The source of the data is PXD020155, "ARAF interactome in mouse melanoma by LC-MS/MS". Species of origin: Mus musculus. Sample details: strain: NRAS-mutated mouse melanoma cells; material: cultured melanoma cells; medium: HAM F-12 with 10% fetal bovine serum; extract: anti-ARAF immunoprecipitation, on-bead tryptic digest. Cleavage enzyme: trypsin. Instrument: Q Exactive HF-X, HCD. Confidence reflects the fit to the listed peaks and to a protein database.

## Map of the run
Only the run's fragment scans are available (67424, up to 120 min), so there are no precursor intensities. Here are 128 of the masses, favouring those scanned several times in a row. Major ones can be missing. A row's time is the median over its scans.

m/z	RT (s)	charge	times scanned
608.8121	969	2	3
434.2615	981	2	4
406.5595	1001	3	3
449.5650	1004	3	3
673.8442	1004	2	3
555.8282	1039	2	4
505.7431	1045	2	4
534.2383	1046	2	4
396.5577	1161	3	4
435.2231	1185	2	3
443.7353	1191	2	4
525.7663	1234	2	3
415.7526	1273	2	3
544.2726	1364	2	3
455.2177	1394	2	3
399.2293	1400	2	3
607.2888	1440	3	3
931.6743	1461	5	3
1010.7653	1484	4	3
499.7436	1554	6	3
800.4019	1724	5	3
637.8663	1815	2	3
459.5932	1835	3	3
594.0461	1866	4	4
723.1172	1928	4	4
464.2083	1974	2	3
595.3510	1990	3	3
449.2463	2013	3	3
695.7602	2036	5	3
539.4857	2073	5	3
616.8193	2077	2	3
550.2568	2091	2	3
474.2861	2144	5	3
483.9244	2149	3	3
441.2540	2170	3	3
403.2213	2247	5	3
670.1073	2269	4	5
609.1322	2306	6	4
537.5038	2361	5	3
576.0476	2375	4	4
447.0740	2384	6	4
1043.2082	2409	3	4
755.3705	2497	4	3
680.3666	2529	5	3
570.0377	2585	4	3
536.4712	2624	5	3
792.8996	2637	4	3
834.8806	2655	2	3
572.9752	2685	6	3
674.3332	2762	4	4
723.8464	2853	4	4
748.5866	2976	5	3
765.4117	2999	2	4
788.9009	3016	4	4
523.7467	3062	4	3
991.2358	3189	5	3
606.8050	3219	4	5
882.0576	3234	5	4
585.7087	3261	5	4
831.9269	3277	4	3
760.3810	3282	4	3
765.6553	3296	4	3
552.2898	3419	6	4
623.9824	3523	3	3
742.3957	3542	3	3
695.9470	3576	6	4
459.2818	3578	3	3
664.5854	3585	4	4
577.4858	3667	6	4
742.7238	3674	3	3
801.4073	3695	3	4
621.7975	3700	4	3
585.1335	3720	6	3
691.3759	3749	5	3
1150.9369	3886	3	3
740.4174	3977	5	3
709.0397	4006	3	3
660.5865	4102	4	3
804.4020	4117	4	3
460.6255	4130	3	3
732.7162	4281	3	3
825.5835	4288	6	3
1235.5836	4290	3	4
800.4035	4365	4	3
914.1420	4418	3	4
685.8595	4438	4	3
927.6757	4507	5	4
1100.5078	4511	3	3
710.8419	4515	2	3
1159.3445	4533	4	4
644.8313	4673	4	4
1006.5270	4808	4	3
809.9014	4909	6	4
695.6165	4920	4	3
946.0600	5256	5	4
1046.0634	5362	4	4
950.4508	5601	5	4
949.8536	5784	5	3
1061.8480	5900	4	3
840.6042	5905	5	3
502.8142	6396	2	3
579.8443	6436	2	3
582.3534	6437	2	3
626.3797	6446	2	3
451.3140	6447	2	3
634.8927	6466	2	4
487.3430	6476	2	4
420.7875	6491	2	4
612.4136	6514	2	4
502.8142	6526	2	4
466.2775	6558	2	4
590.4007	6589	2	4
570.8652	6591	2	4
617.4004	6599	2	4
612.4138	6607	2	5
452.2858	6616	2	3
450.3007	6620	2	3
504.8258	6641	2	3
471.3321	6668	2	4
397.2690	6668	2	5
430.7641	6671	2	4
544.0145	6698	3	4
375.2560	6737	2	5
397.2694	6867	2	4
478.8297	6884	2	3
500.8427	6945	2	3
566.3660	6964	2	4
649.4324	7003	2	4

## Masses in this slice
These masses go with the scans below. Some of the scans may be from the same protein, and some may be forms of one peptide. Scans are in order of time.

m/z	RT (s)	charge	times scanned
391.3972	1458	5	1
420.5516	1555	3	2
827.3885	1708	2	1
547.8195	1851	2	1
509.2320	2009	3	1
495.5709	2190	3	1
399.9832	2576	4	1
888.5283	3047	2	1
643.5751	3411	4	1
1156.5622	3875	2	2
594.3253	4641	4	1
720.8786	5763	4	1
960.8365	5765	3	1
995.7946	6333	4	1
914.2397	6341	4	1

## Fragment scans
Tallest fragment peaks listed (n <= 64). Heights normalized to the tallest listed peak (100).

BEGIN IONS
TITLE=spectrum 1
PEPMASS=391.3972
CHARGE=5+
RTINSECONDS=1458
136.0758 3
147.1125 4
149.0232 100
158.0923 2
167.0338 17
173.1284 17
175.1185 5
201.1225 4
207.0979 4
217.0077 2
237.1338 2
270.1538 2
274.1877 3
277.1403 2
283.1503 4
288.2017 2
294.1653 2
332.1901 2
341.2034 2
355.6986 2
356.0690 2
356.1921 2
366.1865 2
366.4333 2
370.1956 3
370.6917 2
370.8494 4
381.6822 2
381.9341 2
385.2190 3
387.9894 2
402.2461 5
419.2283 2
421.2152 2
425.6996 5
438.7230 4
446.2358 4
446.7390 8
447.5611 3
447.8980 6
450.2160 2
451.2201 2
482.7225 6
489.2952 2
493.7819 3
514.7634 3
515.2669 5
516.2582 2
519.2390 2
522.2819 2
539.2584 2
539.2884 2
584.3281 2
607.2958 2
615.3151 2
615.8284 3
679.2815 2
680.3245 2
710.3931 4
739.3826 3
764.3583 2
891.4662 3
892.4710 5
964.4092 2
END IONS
Assigned peaks:
y1 +R	175.1185
y2 +V	274.1877
y3 +Q	402.2461
y4(2+) +H	270.1538
y6 +AE	739.3826
y6(2+)	370.1956
y7(2+) +H	438.7230
b2 +HR	294.1653
b7(2+)	425.6996
b8(2+) +N	482.7225
b9(2+) +I	539.2584
y1-NH3	158.0923
y3-NH3	385.2190
y4-NH3	522.2819
y12-NH3(2+)	680.3245
b2-NH3	277.1403
parent-NH3(5+)	387.9894
Sequence: HRWPTGDNIHAEHQVR - firm, 99%
From: Pumilio homolog 1 (Pum1, Q80U78)

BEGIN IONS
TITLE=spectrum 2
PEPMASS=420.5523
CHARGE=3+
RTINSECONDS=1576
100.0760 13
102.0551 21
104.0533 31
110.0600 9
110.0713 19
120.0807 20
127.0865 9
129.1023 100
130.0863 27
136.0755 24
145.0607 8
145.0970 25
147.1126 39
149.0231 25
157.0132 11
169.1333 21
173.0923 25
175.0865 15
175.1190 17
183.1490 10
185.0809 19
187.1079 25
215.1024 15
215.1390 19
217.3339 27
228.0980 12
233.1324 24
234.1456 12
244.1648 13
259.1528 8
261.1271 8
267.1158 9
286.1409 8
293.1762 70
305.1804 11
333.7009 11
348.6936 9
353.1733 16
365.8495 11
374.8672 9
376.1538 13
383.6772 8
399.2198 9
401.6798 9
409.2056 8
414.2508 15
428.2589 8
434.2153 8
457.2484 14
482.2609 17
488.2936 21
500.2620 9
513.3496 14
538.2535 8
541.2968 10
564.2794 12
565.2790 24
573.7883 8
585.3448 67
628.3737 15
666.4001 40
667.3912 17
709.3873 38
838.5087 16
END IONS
Assigned peaks:
y1 +K	147.1126
y4 +GQR	488.2936
y5 +P	585.3448
y5(2+)	293.1762
y9(2+)	500.2620
b2 +M(ox)I	261.1271
b3 +D	376.1538
y1-H2O	129.1023
y1-NH3	130.0863
y6-H2O(2+)	348.6936
b5-CH4SO	482.2609
a2	233.1324
parent-CH4SO(3+)	399.2198
DVA internal	286.1409
imm E	102.0551
imm M	104.0533
Sequence: M(ox)IDVAEPGQRK - firm, 99%
From: Pumilio homolog 1 (Pum1, Q80U78)

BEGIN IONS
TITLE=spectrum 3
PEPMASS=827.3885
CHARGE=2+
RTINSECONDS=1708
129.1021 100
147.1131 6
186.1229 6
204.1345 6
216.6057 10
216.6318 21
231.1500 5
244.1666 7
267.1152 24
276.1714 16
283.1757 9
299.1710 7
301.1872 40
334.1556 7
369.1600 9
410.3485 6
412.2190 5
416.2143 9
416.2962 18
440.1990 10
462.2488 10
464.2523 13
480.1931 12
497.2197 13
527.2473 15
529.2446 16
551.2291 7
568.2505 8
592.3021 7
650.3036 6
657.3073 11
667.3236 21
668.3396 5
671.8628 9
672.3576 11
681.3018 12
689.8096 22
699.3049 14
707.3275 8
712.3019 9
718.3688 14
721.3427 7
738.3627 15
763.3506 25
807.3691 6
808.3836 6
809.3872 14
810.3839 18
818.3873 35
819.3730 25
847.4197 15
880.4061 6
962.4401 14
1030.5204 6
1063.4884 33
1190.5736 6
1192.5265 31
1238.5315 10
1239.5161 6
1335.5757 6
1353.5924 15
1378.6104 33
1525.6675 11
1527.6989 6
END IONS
Assigned peaks:
y1 +K	147.1131
y2 +P	244.1666
y3 +G	301.1872
y4 +D	416.2143
y7 +SSK	718.3688
y8 +E	847.4197
y9 +D	962.4401
y10 +T	1063.4884
y11 +E	1192.5265
y12 +W	1378.6104
y12(2+)	689.8096
y13 +F	1525.6675
y13(2+)	763.3506
b2 +KF	276.1714
b3 +W	462.2488
b6 +ETD	807.3691
b11	1353.5924
y1-H2O	129.1021
y3-H2O	283.1757
y12-NH3(2+)	681.3018
b11-H2O	1335.5757
parent-H2O(2+)	818.3873
Sequence: KFWETDESSKDGPK - firm, 99%
From: Pumilio homolog 1 (Pum1, Q80U78)

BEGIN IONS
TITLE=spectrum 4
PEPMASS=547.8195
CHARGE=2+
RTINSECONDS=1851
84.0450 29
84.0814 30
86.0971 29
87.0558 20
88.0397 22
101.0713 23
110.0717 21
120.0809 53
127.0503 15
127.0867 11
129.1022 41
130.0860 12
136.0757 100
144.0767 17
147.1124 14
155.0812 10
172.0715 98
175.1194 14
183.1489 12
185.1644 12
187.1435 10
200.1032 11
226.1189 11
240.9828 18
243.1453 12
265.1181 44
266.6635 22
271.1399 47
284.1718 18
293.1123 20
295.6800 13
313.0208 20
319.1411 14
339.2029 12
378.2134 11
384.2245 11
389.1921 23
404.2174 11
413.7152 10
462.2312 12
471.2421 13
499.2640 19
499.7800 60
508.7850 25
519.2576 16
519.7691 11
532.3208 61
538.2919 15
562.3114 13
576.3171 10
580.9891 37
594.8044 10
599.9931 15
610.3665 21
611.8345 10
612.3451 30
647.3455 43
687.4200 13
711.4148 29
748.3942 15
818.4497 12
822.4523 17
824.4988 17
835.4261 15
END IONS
Assigned peaks:
y1 +K	147.1124
y2 +H	284.1718
y4 +SQ	499.2640
y5 +L	612.3451
y6 +V	711.4148
y7 +L	824.4988
b2 +GN	172.0715
b3 +V	271.1399
b4 +L	384.2245
y1-H2O	129.1022
y1-NH3	130.0860
a2	144.0767
a3	243.1453
imm Q-NH3	84.0450
imm K-NH3	84.0814
imm L/I	86.0971
imm N	87.0558
imm Q	101.0713
imm H	110.0717
Sequence: GNVLVLSQHK - firm, 99%
From: Pumilio homolog 1 (Pum1, Q80U78)
Probably mixed in: NGFTLHRNPIAQSTDGARTK, 4+, precursor 546.79. Ions: b3 319.1411, y5 532.3208, y6 647.3455, y7 748.3942, y8 835.4261

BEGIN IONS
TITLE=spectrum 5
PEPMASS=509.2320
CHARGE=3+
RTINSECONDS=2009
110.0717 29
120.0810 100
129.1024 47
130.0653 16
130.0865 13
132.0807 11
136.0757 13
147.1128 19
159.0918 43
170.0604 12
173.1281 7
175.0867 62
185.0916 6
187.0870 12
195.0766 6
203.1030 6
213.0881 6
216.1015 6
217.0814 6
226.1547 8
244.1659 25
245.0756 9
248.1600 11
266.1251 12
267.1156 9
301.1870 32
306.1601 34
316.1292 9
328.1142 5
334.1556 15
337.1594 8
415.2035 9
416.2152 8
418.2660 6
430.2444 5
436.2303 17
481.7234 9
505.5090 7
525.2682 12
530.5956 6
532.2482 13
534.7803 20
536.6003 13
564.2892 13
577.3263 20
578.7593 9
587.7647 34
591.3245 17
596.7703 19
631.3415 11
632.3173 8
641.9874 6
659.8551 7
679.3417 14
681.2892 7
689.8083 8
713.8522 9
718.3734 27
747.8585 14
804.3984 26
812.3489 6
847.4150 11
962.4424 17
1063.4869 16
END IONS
Relative to scan 3, the neutral mass is about 128.09 Da lighter. The peaks in common include scan 3's y2, y3, y4, y7, y8, y9, y10 and y12(2+). Moved by the same mass: that scan's b3 to 334.1556 (b2 here).
Assigned peaks:
y1 +K	147.1128
y2 +P	244.1659
y3 +G	301.1870
y4 +D	416.2152
y6 +SK	631.3415
y7 +S	718.3734
y8 +E	847.4150
y9 +D	962.4424
y9(2+)	481.7234
y10 +T	1063.4869
y10(2+)	532.2482
y11(2+) +E	596.7703
y12(2+) +W	689.8083
b2 +FW	334.1556
y1-H2O	129.1024
y1-NH3	130.0865
y2-H2O	226.1547
y8-H2O(2+)	415.2035
y11-H2O(2+)	587.7647
b12-H2O(2+)	681.2892
a2	306.1601
TD internal	217.0814
DE internal	245.0756
WE internal	316.1292
imm F	120.0810
imm W	159.0918
Sequence: FWETDESSKDGPK - firm, 99%
From: Pumilio homolog 1 (Pum1, Q80U78)
Probably mixed in: HQAVQLPREGQEDQGLTK, 4+, precursor 509.26. Ions: y2 248.1600, b2 266.1251, b3 337.1594, y4 418.2660, b4 436.2303, b5 564.2892

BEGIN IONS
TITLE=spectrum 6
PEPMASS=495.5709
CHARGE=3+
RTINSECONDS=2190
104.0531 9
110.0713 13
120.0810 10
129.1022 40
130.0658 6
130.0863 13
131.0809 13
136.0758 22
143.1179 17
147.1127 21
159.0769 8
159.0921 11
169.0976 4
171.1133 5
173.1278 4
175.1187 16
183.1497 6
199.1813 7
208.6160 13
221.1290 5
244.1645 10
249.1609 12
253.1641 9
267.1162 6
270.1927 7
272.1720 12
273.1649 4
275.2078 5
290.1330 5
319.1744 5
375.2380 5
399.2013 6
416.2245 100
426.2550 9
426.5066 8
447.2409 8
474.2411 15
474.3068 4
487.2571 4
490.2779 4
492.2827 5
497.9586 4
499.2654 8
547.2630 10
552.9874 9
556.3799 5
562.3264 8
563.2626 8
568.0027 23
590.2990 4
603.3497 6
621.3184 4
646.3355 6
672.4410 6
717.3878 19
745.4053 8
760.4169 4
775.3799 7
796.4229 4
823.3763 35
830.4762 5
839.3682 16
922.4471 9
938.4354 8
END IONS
Assigned peaks:
y1 +R	175.1187
y3 +SG	319.1744
y4 +P	416.2245
y4(2+)	208.6160
y5 +M(ox)	563.2626
b2 +LR	270.1927
b4 +YG	490.2779
b5 +M	621.3184
b7 +SD	823.3763
b8 +V	922.4471
y4-NH3	399.2013
y5-CH4SO	499.2654
b2-NH3	253.1641
parent-CH4SO(3+)	474.2411
imm M	104.0531
imm Y	136.0758
Sequence: LRYGMSDVM(ox)PSGR - fair, 75% or LRYGM(ox)SDVMPSGR - speculative, 20%
Too few site-determining ions to place the modification firmly.
From: Pumilio homolog 1 (Pum1, Q80U78)
Probably mixed in: SAINEVVTR, 2+, precursor 494.77. Ions: b2 159.0769, y3 375.2380, y4 474.3068, y5 603.3497, y6 717.3878, y7 830.4762

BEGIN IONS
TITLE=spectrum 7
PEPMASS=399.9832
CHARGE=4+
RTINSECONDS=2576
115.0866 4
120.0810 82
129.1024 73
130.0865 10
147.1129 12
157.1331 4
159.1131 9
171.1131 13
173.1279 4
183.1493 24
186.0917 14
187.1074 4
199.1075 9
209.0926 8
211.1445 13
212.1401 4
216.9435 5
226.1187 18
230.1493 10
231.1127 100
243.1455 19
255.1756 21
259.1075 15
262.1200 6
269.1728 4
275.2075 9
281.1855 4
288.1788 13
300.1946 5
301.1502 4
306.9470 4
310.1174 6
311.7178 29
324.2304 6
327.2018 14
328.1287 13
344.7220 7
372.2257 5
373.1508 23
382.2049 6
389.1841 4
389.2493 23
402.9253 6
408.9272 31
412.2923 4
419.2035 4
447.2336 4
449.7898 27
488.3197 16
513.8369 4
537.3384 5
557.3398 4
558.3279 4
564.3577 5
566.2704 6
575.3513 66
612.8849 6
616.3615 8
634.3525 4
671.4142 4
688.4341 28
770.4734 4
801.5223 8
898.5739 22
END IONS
Assigned peaks:
y4	488.3197
y5 +S	575.3513
y5(2+)	288.1788
y6 +L	688.4341
y6(2+)	344.7220
b2 +KT	230.1493
b6	634.3525
y5-H2O	557.3398
y5-NH3	558.3279
y6-NH3	671.4142
b2-H2O	212.1401
imm F	120.0810
Sequence: KTGAYLQFLSILSR - good, 90%
From: Protein GREB1 (Greb1, Q3UHK3)

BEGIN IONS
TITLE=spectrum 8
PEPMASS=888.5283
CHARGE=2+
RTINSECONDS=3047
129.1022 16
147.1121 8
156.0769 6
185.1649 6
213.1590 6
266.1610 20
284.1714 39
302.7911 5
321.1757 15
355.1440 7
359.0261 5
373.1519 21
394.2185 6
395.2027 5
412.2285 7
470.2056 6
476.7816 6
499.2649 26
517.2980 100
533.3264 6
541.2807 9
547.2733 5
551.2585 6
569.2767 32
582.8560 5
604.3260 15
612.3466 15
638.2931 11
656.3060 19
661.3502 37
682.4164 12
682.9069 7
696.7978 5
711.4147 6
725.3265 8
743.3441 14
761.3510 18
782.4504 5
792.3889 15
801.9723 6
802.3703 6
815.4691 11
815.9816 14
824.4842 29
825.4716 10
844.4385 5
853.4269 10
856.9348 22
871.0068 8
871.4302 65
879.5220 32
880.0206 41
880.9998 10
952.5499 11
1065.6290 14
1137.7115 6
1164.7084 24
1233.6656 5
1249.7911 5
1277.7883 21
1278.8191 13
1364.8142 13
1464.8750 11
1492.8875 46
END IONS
Relative to scan 4, the neutral mass is about 681.42 Da heavier. The peaks in common include scan 4's y1, y2, y4, y5, y6 and y7. Shifted by that mass: that scan's b3 to 952.5499 (b9 here), b4 to 1065.6290 (b10 here).
Assigned peaks:
y1 +K	147.1121
y2 +H	284.1714
y3 +Q	412.2285
y4 +S	499.2649
y5 +L	612.3466
y6 +V	711.4147
y7 +L	824.4842
y14(2+)	782.4504
b2 +IV	213.1590
b6	682.4164
b9 +GNV	952.5499
b9(2+)	476.7816
b10 +L	1065.6290
b10(2+)	533.3264
b11 +V	1164.7084
b11(2+)	582.8560
b12 +L	1277.7883
b13 +S	1364.8142
b13(2+)	682.9069
b14 +Q	1492.8875
b15(2+) +H	815.4691
y1-H2O	129.1022
y2-H2O	266.1610
y3-H2O	394.2185
y3-NH3	395.2027
a2	185.1649
a12	1249.7911
a14	1464.8750
parent-H2O(2+)	879.5220
parent-NH3(2+)	880.0206
Sequence: IVAEIRGNVLVLSQHK - firm, 99%
From: Pumilio homolog 1 (Pum1, Q80U78)

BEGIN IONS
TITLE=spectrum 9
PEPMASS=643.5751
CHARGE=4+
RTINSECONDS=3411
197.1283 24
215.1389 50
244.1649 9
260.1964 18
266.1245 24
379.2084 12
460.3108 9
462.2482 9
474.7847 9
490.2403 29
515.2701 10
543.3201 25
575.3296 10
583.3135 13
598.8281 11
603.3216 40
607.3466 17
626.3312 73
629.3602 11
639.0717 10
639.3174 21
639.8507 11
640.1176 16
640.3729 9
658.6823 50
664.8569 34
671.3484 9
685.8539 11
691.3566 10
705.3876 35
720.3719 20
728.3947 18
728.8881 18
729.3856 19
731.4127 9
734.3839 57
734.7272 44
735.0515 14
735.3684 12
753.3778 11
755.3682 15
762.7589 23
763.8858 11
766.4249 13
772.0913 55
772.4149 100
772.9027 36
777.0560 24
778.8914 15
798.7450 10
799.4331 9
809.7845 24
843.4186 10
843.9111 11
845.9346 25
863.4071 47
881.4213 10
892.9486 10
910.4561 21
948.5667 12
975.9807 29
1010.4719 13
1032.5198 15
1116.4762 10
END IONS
Assigned peaks:
y2 +LK	260.1964
y8	948.5667
y8(2+)	474.7847
y9(2+) +H	543.3201
y10(2+) +Q	607.3466
y11(2+) +D	664.8569
y12(2+) +Q	728.8881
y13(2+) +S	772.4149
y13(3+)	515.2701
y14(2+) +F	845.9346
y15(2+) +E	910.4561
y16(2+) +M	975.9807
y17(2+) +I	1032.5198
y19(3+) +GH	753.3778
y20(3+) +A	777.0560
b8	881.4213
y10-NH3(2+)	598.8281
y12-NH3(2+)	720.3719
y13-NH3(2+)	763.8858
b5-H2O	490.2403
b6-H2O	603.3216
b8-H2O	863.4071
b9-H2O	1010.4719
a2	215.1389
parent-H2O(4+)	639.0717
parent-NH3(4+)	639.3174
QH internal	266.1245
IAGH internal	379.2084
y12(2+) iso1	729.3856
Sequence: EIAGHIMEFSQDQHGSRFIQLK - firm, 99%
From: Pumilio homolog 1 (Pum1, Q80U78)

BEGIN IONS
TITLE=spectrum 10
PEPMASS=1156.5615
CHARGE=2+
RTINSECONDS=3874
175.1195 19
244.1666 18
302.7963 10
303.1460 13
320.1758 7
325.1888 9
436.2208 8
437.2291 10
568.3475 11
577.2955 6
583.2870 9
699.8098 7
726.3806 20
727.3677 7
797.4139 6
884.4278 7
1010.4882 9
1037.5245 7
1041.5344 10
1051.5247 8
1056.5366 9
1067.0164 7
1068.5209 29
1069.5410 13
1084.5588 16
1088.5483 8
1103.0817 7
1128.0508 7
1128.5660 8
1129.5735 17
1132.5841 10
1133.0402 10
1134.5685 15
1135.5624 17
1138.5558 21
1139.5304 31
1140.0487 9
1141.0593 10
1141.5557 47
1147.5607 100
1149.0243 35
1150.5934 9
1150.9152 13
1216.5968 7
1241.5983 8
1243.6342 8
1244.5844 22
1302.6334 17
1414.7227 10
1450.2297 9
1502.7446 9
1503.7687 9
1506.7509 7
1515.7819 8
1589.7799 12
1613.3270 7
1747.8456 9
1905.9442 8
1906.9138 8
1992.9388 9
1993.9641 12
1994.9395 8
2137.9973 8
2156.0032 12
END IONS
Assigned peaks:
y1 +R	175.1195
y4 +SSS	436.2208
y5 +F	583.2870
y7 +TL	797.4139
y10 +PSS	1068.5209
y12 +FS	1302.6334
y14 +SL	1502.7446
y15 +S	1589.7799
y17 +SA	1747.8456
y19 +AS	1905.9442
y20 +S	1992.9388
b2 +YR	320.1758
b10	1010.4882
b12 +FS	1244.5844
b21	2137.9973
y10-NH3	1051.5247
y11-NH3	1138.5558
b2-NH3	303.1460
b11-H2O	1139.5304
a12	1216.5968
parent-H2O(2+)	1147.5607
Sequence: YRSASSASSLFSPSSTLFSSSR - firm, 99%
From: Pumilio homolog 1 (Pum1, Q80U78)

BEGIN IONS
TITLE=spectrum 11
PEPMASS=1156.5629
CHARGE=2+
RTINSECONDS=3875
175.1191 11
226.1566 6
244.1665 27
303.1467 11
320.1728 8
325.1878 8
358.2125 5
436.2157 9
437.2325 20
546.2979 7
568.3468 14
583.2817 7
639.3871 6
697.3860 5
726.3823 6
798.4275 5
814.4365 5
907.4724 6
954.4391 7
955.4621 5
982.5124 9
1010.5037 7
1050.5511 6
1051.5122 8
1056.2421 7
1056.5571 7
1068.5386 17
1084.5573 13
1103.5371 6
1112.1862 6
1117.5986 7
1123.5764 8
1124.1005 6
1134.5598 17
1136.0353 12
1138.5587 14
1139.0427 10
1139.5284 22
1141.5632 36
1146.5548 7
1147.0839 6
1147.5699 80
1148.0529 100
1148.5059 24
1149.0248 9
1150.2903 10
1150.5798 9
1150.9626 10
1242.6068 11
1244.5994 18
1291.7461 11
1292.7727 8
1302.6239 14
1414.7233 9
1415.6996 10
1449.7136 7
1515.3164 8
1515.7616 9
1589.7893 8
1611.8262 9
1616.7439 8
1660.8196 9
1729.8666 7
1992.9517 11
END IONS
Same precursor as scan 10 and at about the same time. Shared peaks include that scan's b12, y1, y4, y5, y10, y12, y15 and y20.
Assigned peaks:
y1 +R	175.1191
y4 +SSS	436.2157
y5 +F	583.2817
y10	1068.5386
y12 +FS	1302.6239
y13 +L	1415.6996
y15 +SS	1589.7893
y16 +A	1660.8196
y20	1992.9517
b2 +YR	320.1728
b10	1010.5037
b12 +FS	1244.5994
b16	1616.7439
b17 +L	1729.8666
y9-NH3	954.4391
y10-NH3	1051.5122
y11-NH3	1138.5587
b2-NH3	303.1467
b11-H2O	1139.5284
parent-H2O(2+)	1147.5699
parent-NH3(2+)	1148.0529
Sequence: YRSASSASSLFSPSSTLFSSSR - good, 90%
From: Pumilio homolog 1 (Pum1, Q80U78)

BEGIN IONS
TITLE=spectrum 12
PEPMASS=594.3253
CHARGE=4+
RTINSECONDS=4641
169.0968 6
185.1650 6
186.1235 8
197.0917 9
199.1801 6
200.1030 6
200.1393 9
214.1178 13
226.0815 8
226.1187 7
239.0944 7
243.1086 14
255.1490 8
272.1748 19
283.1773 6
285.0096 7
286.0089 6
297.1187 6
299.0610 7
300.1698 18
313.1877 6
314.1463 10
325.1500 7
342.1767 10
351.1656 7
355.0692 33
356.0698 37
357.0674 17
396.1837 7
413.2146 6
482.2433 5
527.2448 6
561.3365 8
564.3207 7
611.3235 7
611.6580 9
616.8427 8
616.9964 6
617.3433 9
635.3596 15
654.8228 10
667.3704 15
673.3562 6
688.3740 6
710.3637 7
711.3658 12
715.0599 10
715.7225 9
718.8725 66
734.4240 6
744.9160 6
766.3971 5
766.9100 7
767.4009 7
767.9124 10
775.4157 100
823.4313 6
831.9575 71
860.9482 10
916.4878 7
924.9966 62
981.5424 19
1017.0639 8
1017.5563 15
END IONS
Assigned peaks:
y11(2+)	616.8427
y12(2+) +T	667.3704
y13(2+) +C	718.8725
y14(2+) +L	775.4157
y15(2+) +L	831.9575
y16(2+) +W	924.9966
y16(3+)	616.9964
y17(2+) +I	981.5424
y18(2+) +A	1017.0639
b2 +VN	214.1178
b3 +Q	342.1767
b4 +A	413.2146
y13-NH3(2+)	710.3637
y14-NH3(2+)	766.9100
y16-NH3(2+)	916.4878
b2-NH3	197.0917
b3-NH3	325.1500
b4-NH3	396.1837
a2	186.1235
QA internal	200.1030
NQ internal	243.1086
IW-CO internal	272.1748
IW internal	300.1698
QAI internal	313.1877
NQA internal	314.1463
y11(2+) iso1	617.3433
Sequence: VNQAIWLLCTGAREAAFRNIK - good, 90%
From: Small ribosomal subunit protein uS7 (Rps5, P97461)

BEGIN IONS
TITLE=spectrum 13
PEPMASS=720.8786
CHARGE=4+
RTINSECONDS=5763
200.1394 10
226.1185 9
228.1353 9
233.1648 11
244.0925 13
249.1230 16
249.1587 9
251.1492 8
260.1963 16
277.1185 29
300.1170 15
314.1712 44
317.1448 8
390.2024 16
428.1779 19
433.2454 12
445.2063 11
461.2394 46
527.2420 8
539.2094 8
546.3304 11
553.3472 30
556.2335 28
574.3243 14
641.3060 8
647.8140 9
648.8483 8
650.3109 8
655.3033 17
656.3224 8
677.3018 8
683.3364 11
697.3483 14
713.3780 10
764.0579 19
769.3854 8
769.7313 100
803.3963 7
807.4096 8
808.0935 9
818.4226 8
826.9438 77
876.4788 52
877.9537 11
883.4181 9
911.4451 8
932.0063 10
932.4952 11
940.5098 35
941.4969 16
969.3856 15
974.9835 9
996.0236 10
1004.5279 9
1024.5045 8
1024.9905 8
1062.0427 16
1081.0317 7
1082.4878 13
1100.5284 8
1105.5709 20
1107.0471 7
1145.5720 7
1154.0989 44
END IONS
Assigned peaks:
y2 +LK	260.1963
y5 +GHV	553.3472
y11(2+)	648.8483
y12(2+) +E	713.3780
y14(2+) +IN	826.9438
y15(2+) +V	876.4788
y16(2+) +Q	940.5098
y17(2+) +Q	1004.5279
y18(2+) +D	1062.0427
y19(2+) +S	1105.5709
y20(2+) +P	1154.0989
y20(3+)	769.7313
b3 +ALE	314.1712
b4 +F	461.2394
b5 +I	574.3243
y14-NH3(2+)	818.4226
y16-NH3(2+)	932.0063
y17-NH3(2+)	996.0236
y20-NH3(2+)	1145.5720
a4	433.2454
a5	546.3304
QV-CO internal	200.1394
QV internal	228.1353
DQ internal	244.0925
EF-CO internal	249.1230
EF internal	277.1185
PSD internal	300.1170
LEF internal	390.2024
PSDQ internal	428.1779
PSDQQ internal	556.2335
PSDQQV internal	655.3033
Sequence: ALEFIPSDQQVINEMVRELDGHVLK - firm, 99%
From: Pumilio homolog 1 (Pum1, Q80U78)

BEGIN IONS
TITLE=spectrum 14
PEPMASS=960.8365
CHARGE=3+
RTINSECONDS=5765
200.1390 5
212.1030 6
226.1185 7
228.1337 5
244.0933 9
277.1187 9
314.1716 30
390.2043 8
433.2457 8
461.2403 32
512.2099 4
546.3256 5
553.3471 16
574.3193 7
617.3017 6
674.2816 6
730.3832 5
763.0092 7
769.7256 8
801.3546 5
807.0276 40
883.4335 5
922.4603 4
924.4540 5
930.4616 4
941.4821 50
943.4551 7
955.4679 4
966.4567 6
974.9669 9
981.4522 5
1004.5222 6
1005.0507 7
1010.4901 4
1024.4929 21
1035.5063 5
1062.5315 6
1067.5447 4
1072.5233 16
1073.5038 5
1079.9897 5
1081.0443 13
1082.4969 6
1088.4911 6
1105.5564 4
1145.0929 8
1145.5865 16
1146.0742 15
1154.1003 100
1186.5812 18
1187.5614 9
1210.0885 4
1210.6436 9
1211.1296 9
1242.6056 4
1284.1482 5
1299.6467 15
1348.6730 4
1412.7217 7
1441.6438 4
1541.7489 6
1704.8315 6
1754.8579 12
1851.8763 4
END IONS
Same neutral mass as scan 13, at another charge and at about the same time. Recurring here: scan 13's b3, b4, b5, y5, y17(2+), y19(2+) and y20(2+).
Assigned peaks:
y5	553.3471
y17(2+)	1004.5222
y19(2+) +SD	1105.5564
y20(2+) +P	1154.1003
y21(2+) +I	1210.6436
y22(2+) +F	1284.1482
y23(2+) +E	1348.6730
b3 +ALE	314.1716
b4 +F	461.2403
b5 +I	574.3193
y20-H2O(2+)	1145.0929
y20-NH3(2+)	1145.5865
a4	433.2457
a5	546.3256
LEF internal	390.2043
Sequence: ALEFIPSDQQVINEMVRELDGHVLK - good, 90%
From: Pumilio homolog 1 (Pum1, Q80U78)

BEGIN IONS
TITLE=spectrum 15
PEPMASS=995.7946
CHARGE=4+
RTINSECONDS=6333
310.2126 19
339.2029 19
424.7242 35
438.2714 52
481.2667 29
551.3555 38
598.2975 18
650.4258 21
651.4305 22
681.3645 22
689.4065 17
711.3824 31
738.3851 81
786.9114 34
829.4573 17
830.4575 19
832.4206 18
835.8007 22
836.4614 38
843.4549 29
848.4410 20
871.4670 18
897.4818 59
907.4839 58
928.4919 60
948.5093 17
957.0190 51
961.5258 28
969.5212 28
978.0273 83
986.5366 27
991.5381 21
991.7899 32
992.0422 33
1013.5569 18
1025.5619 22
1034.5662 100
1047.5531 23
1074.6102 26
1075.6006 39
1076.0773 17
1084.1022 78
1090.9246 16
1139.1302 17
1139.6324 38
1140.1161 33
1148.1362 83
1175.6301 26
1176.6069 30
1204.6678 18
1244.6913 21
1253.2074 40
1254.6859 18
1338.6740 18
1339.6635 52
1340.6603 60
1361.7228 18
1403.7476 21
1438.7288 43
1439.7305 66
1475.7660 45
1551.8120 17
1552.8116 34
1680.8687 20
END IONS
Assigned peaks:
y6	689.4065
y16(2+)	871.4670
y17(2+) +N	928.4919
y18(2+) +V	978.0273
y19(2+) +L	1034.5662
y20(2+) +V	1084.1022
y21(2+) +Q	1148.1362
y22(2+) +L	1204.6678
y23(2+) +P	1253.2074
y23(3+)	835.8007
y27(3+)	969.5212
b5	598.2975
b6 +I	711.3824
b7 +H	848.4410
b7(2+)	424.7242
b8 +L	961.5258
b8(2+)	481.2667
b9 +L	1074.6102
b12 +TGE	1361.7228
b12(2+)	681.3645
b13 +N	1475.7660
b13(2+)	738.3851
b14(2+) +P	786.9114
b15(2+) +L	843.4549
b16(2+) +Q	907.4839
b17(2+) +V	957.0190
b18(2+) +L	1013.5569
y19-H2O(2+)	1025.5619
y21-H2O(2+)	1139.1302
y23-NH3(2+)	1244.6913
b17-NH3(2+)	948.5093
parent-NH3(4+)	991.5381
PLQ internal	339.2029
PLQV internal	438.2714
PLQVL internal	551.3555
PLQVLV internal	650.4258
parent-NH3(4+) iso1	991.7899
parent-NH3(4+) iso2	992.0422
y21-H2O(2+) iso1	1139.6324
Sequence: HAFEIIHLLTGENPLQVLVNAIINSGPREDSTRIGR - good, 90%
From: Small ribosomal subunit protein uS7 (Rps5, P97461)

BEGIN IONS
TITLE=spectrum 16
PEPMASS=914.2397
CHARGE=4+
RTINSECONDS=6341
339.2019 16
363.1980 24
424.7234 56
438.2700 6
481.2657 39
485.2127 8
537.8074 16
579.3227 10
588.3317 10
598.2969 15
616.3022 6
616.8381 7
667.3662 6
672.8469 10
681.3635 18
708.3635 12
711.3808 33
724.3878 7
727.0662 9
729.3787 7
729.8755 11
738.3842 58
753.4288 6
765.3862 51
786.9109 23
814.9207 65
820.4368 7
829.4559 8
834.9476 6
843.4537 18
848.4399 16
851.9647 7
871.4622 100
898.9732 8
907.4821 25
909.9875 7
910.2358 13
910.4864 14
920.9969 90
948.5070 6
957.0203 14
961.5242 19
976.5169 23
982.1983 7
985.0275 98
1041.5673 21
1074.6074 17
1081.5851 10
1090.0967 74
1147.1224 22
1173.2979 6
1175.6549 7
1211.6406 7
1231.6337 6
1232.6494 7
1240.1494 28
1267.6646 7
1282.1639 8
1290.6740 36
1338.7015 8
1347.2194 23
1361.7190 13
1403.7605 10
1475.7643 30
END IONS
Compared with scan 15, this peptide measures about 326.22 Da lighter. The peaks in common include that scan's b12, b12(2+), b13, b13(2+), b14(2+), b15(2+), b16(2+) and b17(2+). Shifted by that mass, divided by the ion's charge: scan 15's y16(2+) to 708.3635 (y13(2+) here), y17(2+) to 765.3862 (y14(2+) here), y18(2+) to 814.9207 (y15(2+) here), y19(2+) to 871.4622 (y16(2+) here), y20(2+) to 920.9969 (y17(2+) here).
Assigned peaks:
y3 +STR	363.1980
y11(2+)	616.3022
y12(2+) +I	672.8469
y13(2+) +A	708.3635
y14(2+) +N	765.3862
y15(2+) +V	814.9207
y16(2+) +L	871.4622
y17(2+) +V	920.9969
y18(2+) +Q	985.0275
y19(2+) +L	1041.5673
y20(2+) +P	1090.0967
y20(3+)	727.0662
y21(2+) +N	1147.1224
y22(2+) +E	1211.6406
y23(2+) +G	1240.1494
y24(2+) +T	1290.6740
y25(2+) +L	1347.2194
y26(2+) +L	1403.7605
b4	485.2127
b5 +I	598.2969
b6 +I	711.3808
b7 +H	848.4399
b7(2+)	424.7234
b8 +L	961.5242
b8(2+)	481.2657
b9 +L	1074.6074
b9(2+)	537.8074
b10 +T	1175.6549
b10(2+)	588.3317
b11(2+) +G	616.8381
b12 +E	1361.7190
b12(2+)	681.3635
b13 +N	1475.7643
b13(2+)	738.3842
b14(2+) +P	786.9109
b15(2+) +L	843.4537
b16(2+) +Q	907.4821
b17(2+) +V	957.0203
y18-NH3(2+)	976.5169
y20-NH3(2+)	1081.5851
y23-NH3(2+)	1231.6337
y24-NH3(2+)	1282.1639
y25-NH3(2+)	1338.7015
b10-H2O(2+)	579.3227
b13-H2O(2+)	729.3787
b13-NH3(2+)	729.8755
b15-NH3(2+)	834.9476
b16-NH3(2+)	898.9732
b17-NH3(2+)	948.5070
parent-NH3(4+)	909.9875
PLQ internal	339.2019
PLQV internal	438.2700
parent-NH3(4+) iso1	910.2358
parent-NH3(4+) iso2	910.4864
Sequence: HAFEIIHLLTGENPLQVLVNAIINSGPREDSTR - firm, 99%
From: Small ribosomal subunit protein uS7 (Rps5, P97461)

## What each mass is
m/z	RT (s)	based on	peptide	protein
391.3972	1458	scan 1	HRWPTGDNIHAEHQVR	Pum1
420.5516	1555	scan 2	M(ox)IDVAEPGQRK	Pum1
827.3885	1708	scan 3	KFWETDESSKDGPK	Pum1
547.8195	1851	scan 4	GNVLVLSQHK	Pum1
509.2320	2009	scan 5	FWETDESSKDGPK	Pum1
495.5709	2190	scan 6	LRYGMSDVM(ox)PSGR (site uncertain)	Pum1
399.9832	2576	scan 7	KTGAYLQFLSILSR	Greb1
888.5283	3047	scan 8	IVAEIRGNVLVLSQHK	Pum1
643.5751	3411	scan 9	EIAGHIMEFSQDQHGSRFIQLK	Pum1
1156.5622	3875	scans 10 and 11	YRSASSASSLFSPSSTLFSSSR	Pum1
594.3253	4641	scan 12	VNQAIWLLCTGAREAAFRNIK	Rps5
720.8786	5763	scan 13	ALEFIPSDQQVINEMVRELDGHVLK	Pum1
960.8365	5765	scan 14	ALEFIPSDQQVINEMVRELDGHVLK	Pum1
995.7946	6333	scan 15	HAFEIIHLLTGENPLQVLVNAIINSGPREDSTRIGR	Rps5
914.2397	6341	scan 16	HAFEIIHLLTGENPLQVLVNAIINSGPREDSTR	Rps5

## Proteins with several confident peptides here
- Scans 1, 2, 3, 4, 5, 6, 8, 9, 10, 11, 13 and 14: 10 peptides of Pumilio homolog 1 (Pum1, Q80U78). These scans cover residues 108-123, 151-164, 796-830, 849-870, 942-966, 1064-1079 and 1131-1141 of its 1189 residues.
- Scans 12, 15 and 16: 3 peptides of Small ribosomal subunit protein uS7 (Rps5, P97461). These scans cover residues 95-130 and 147-167 of its 204 residues.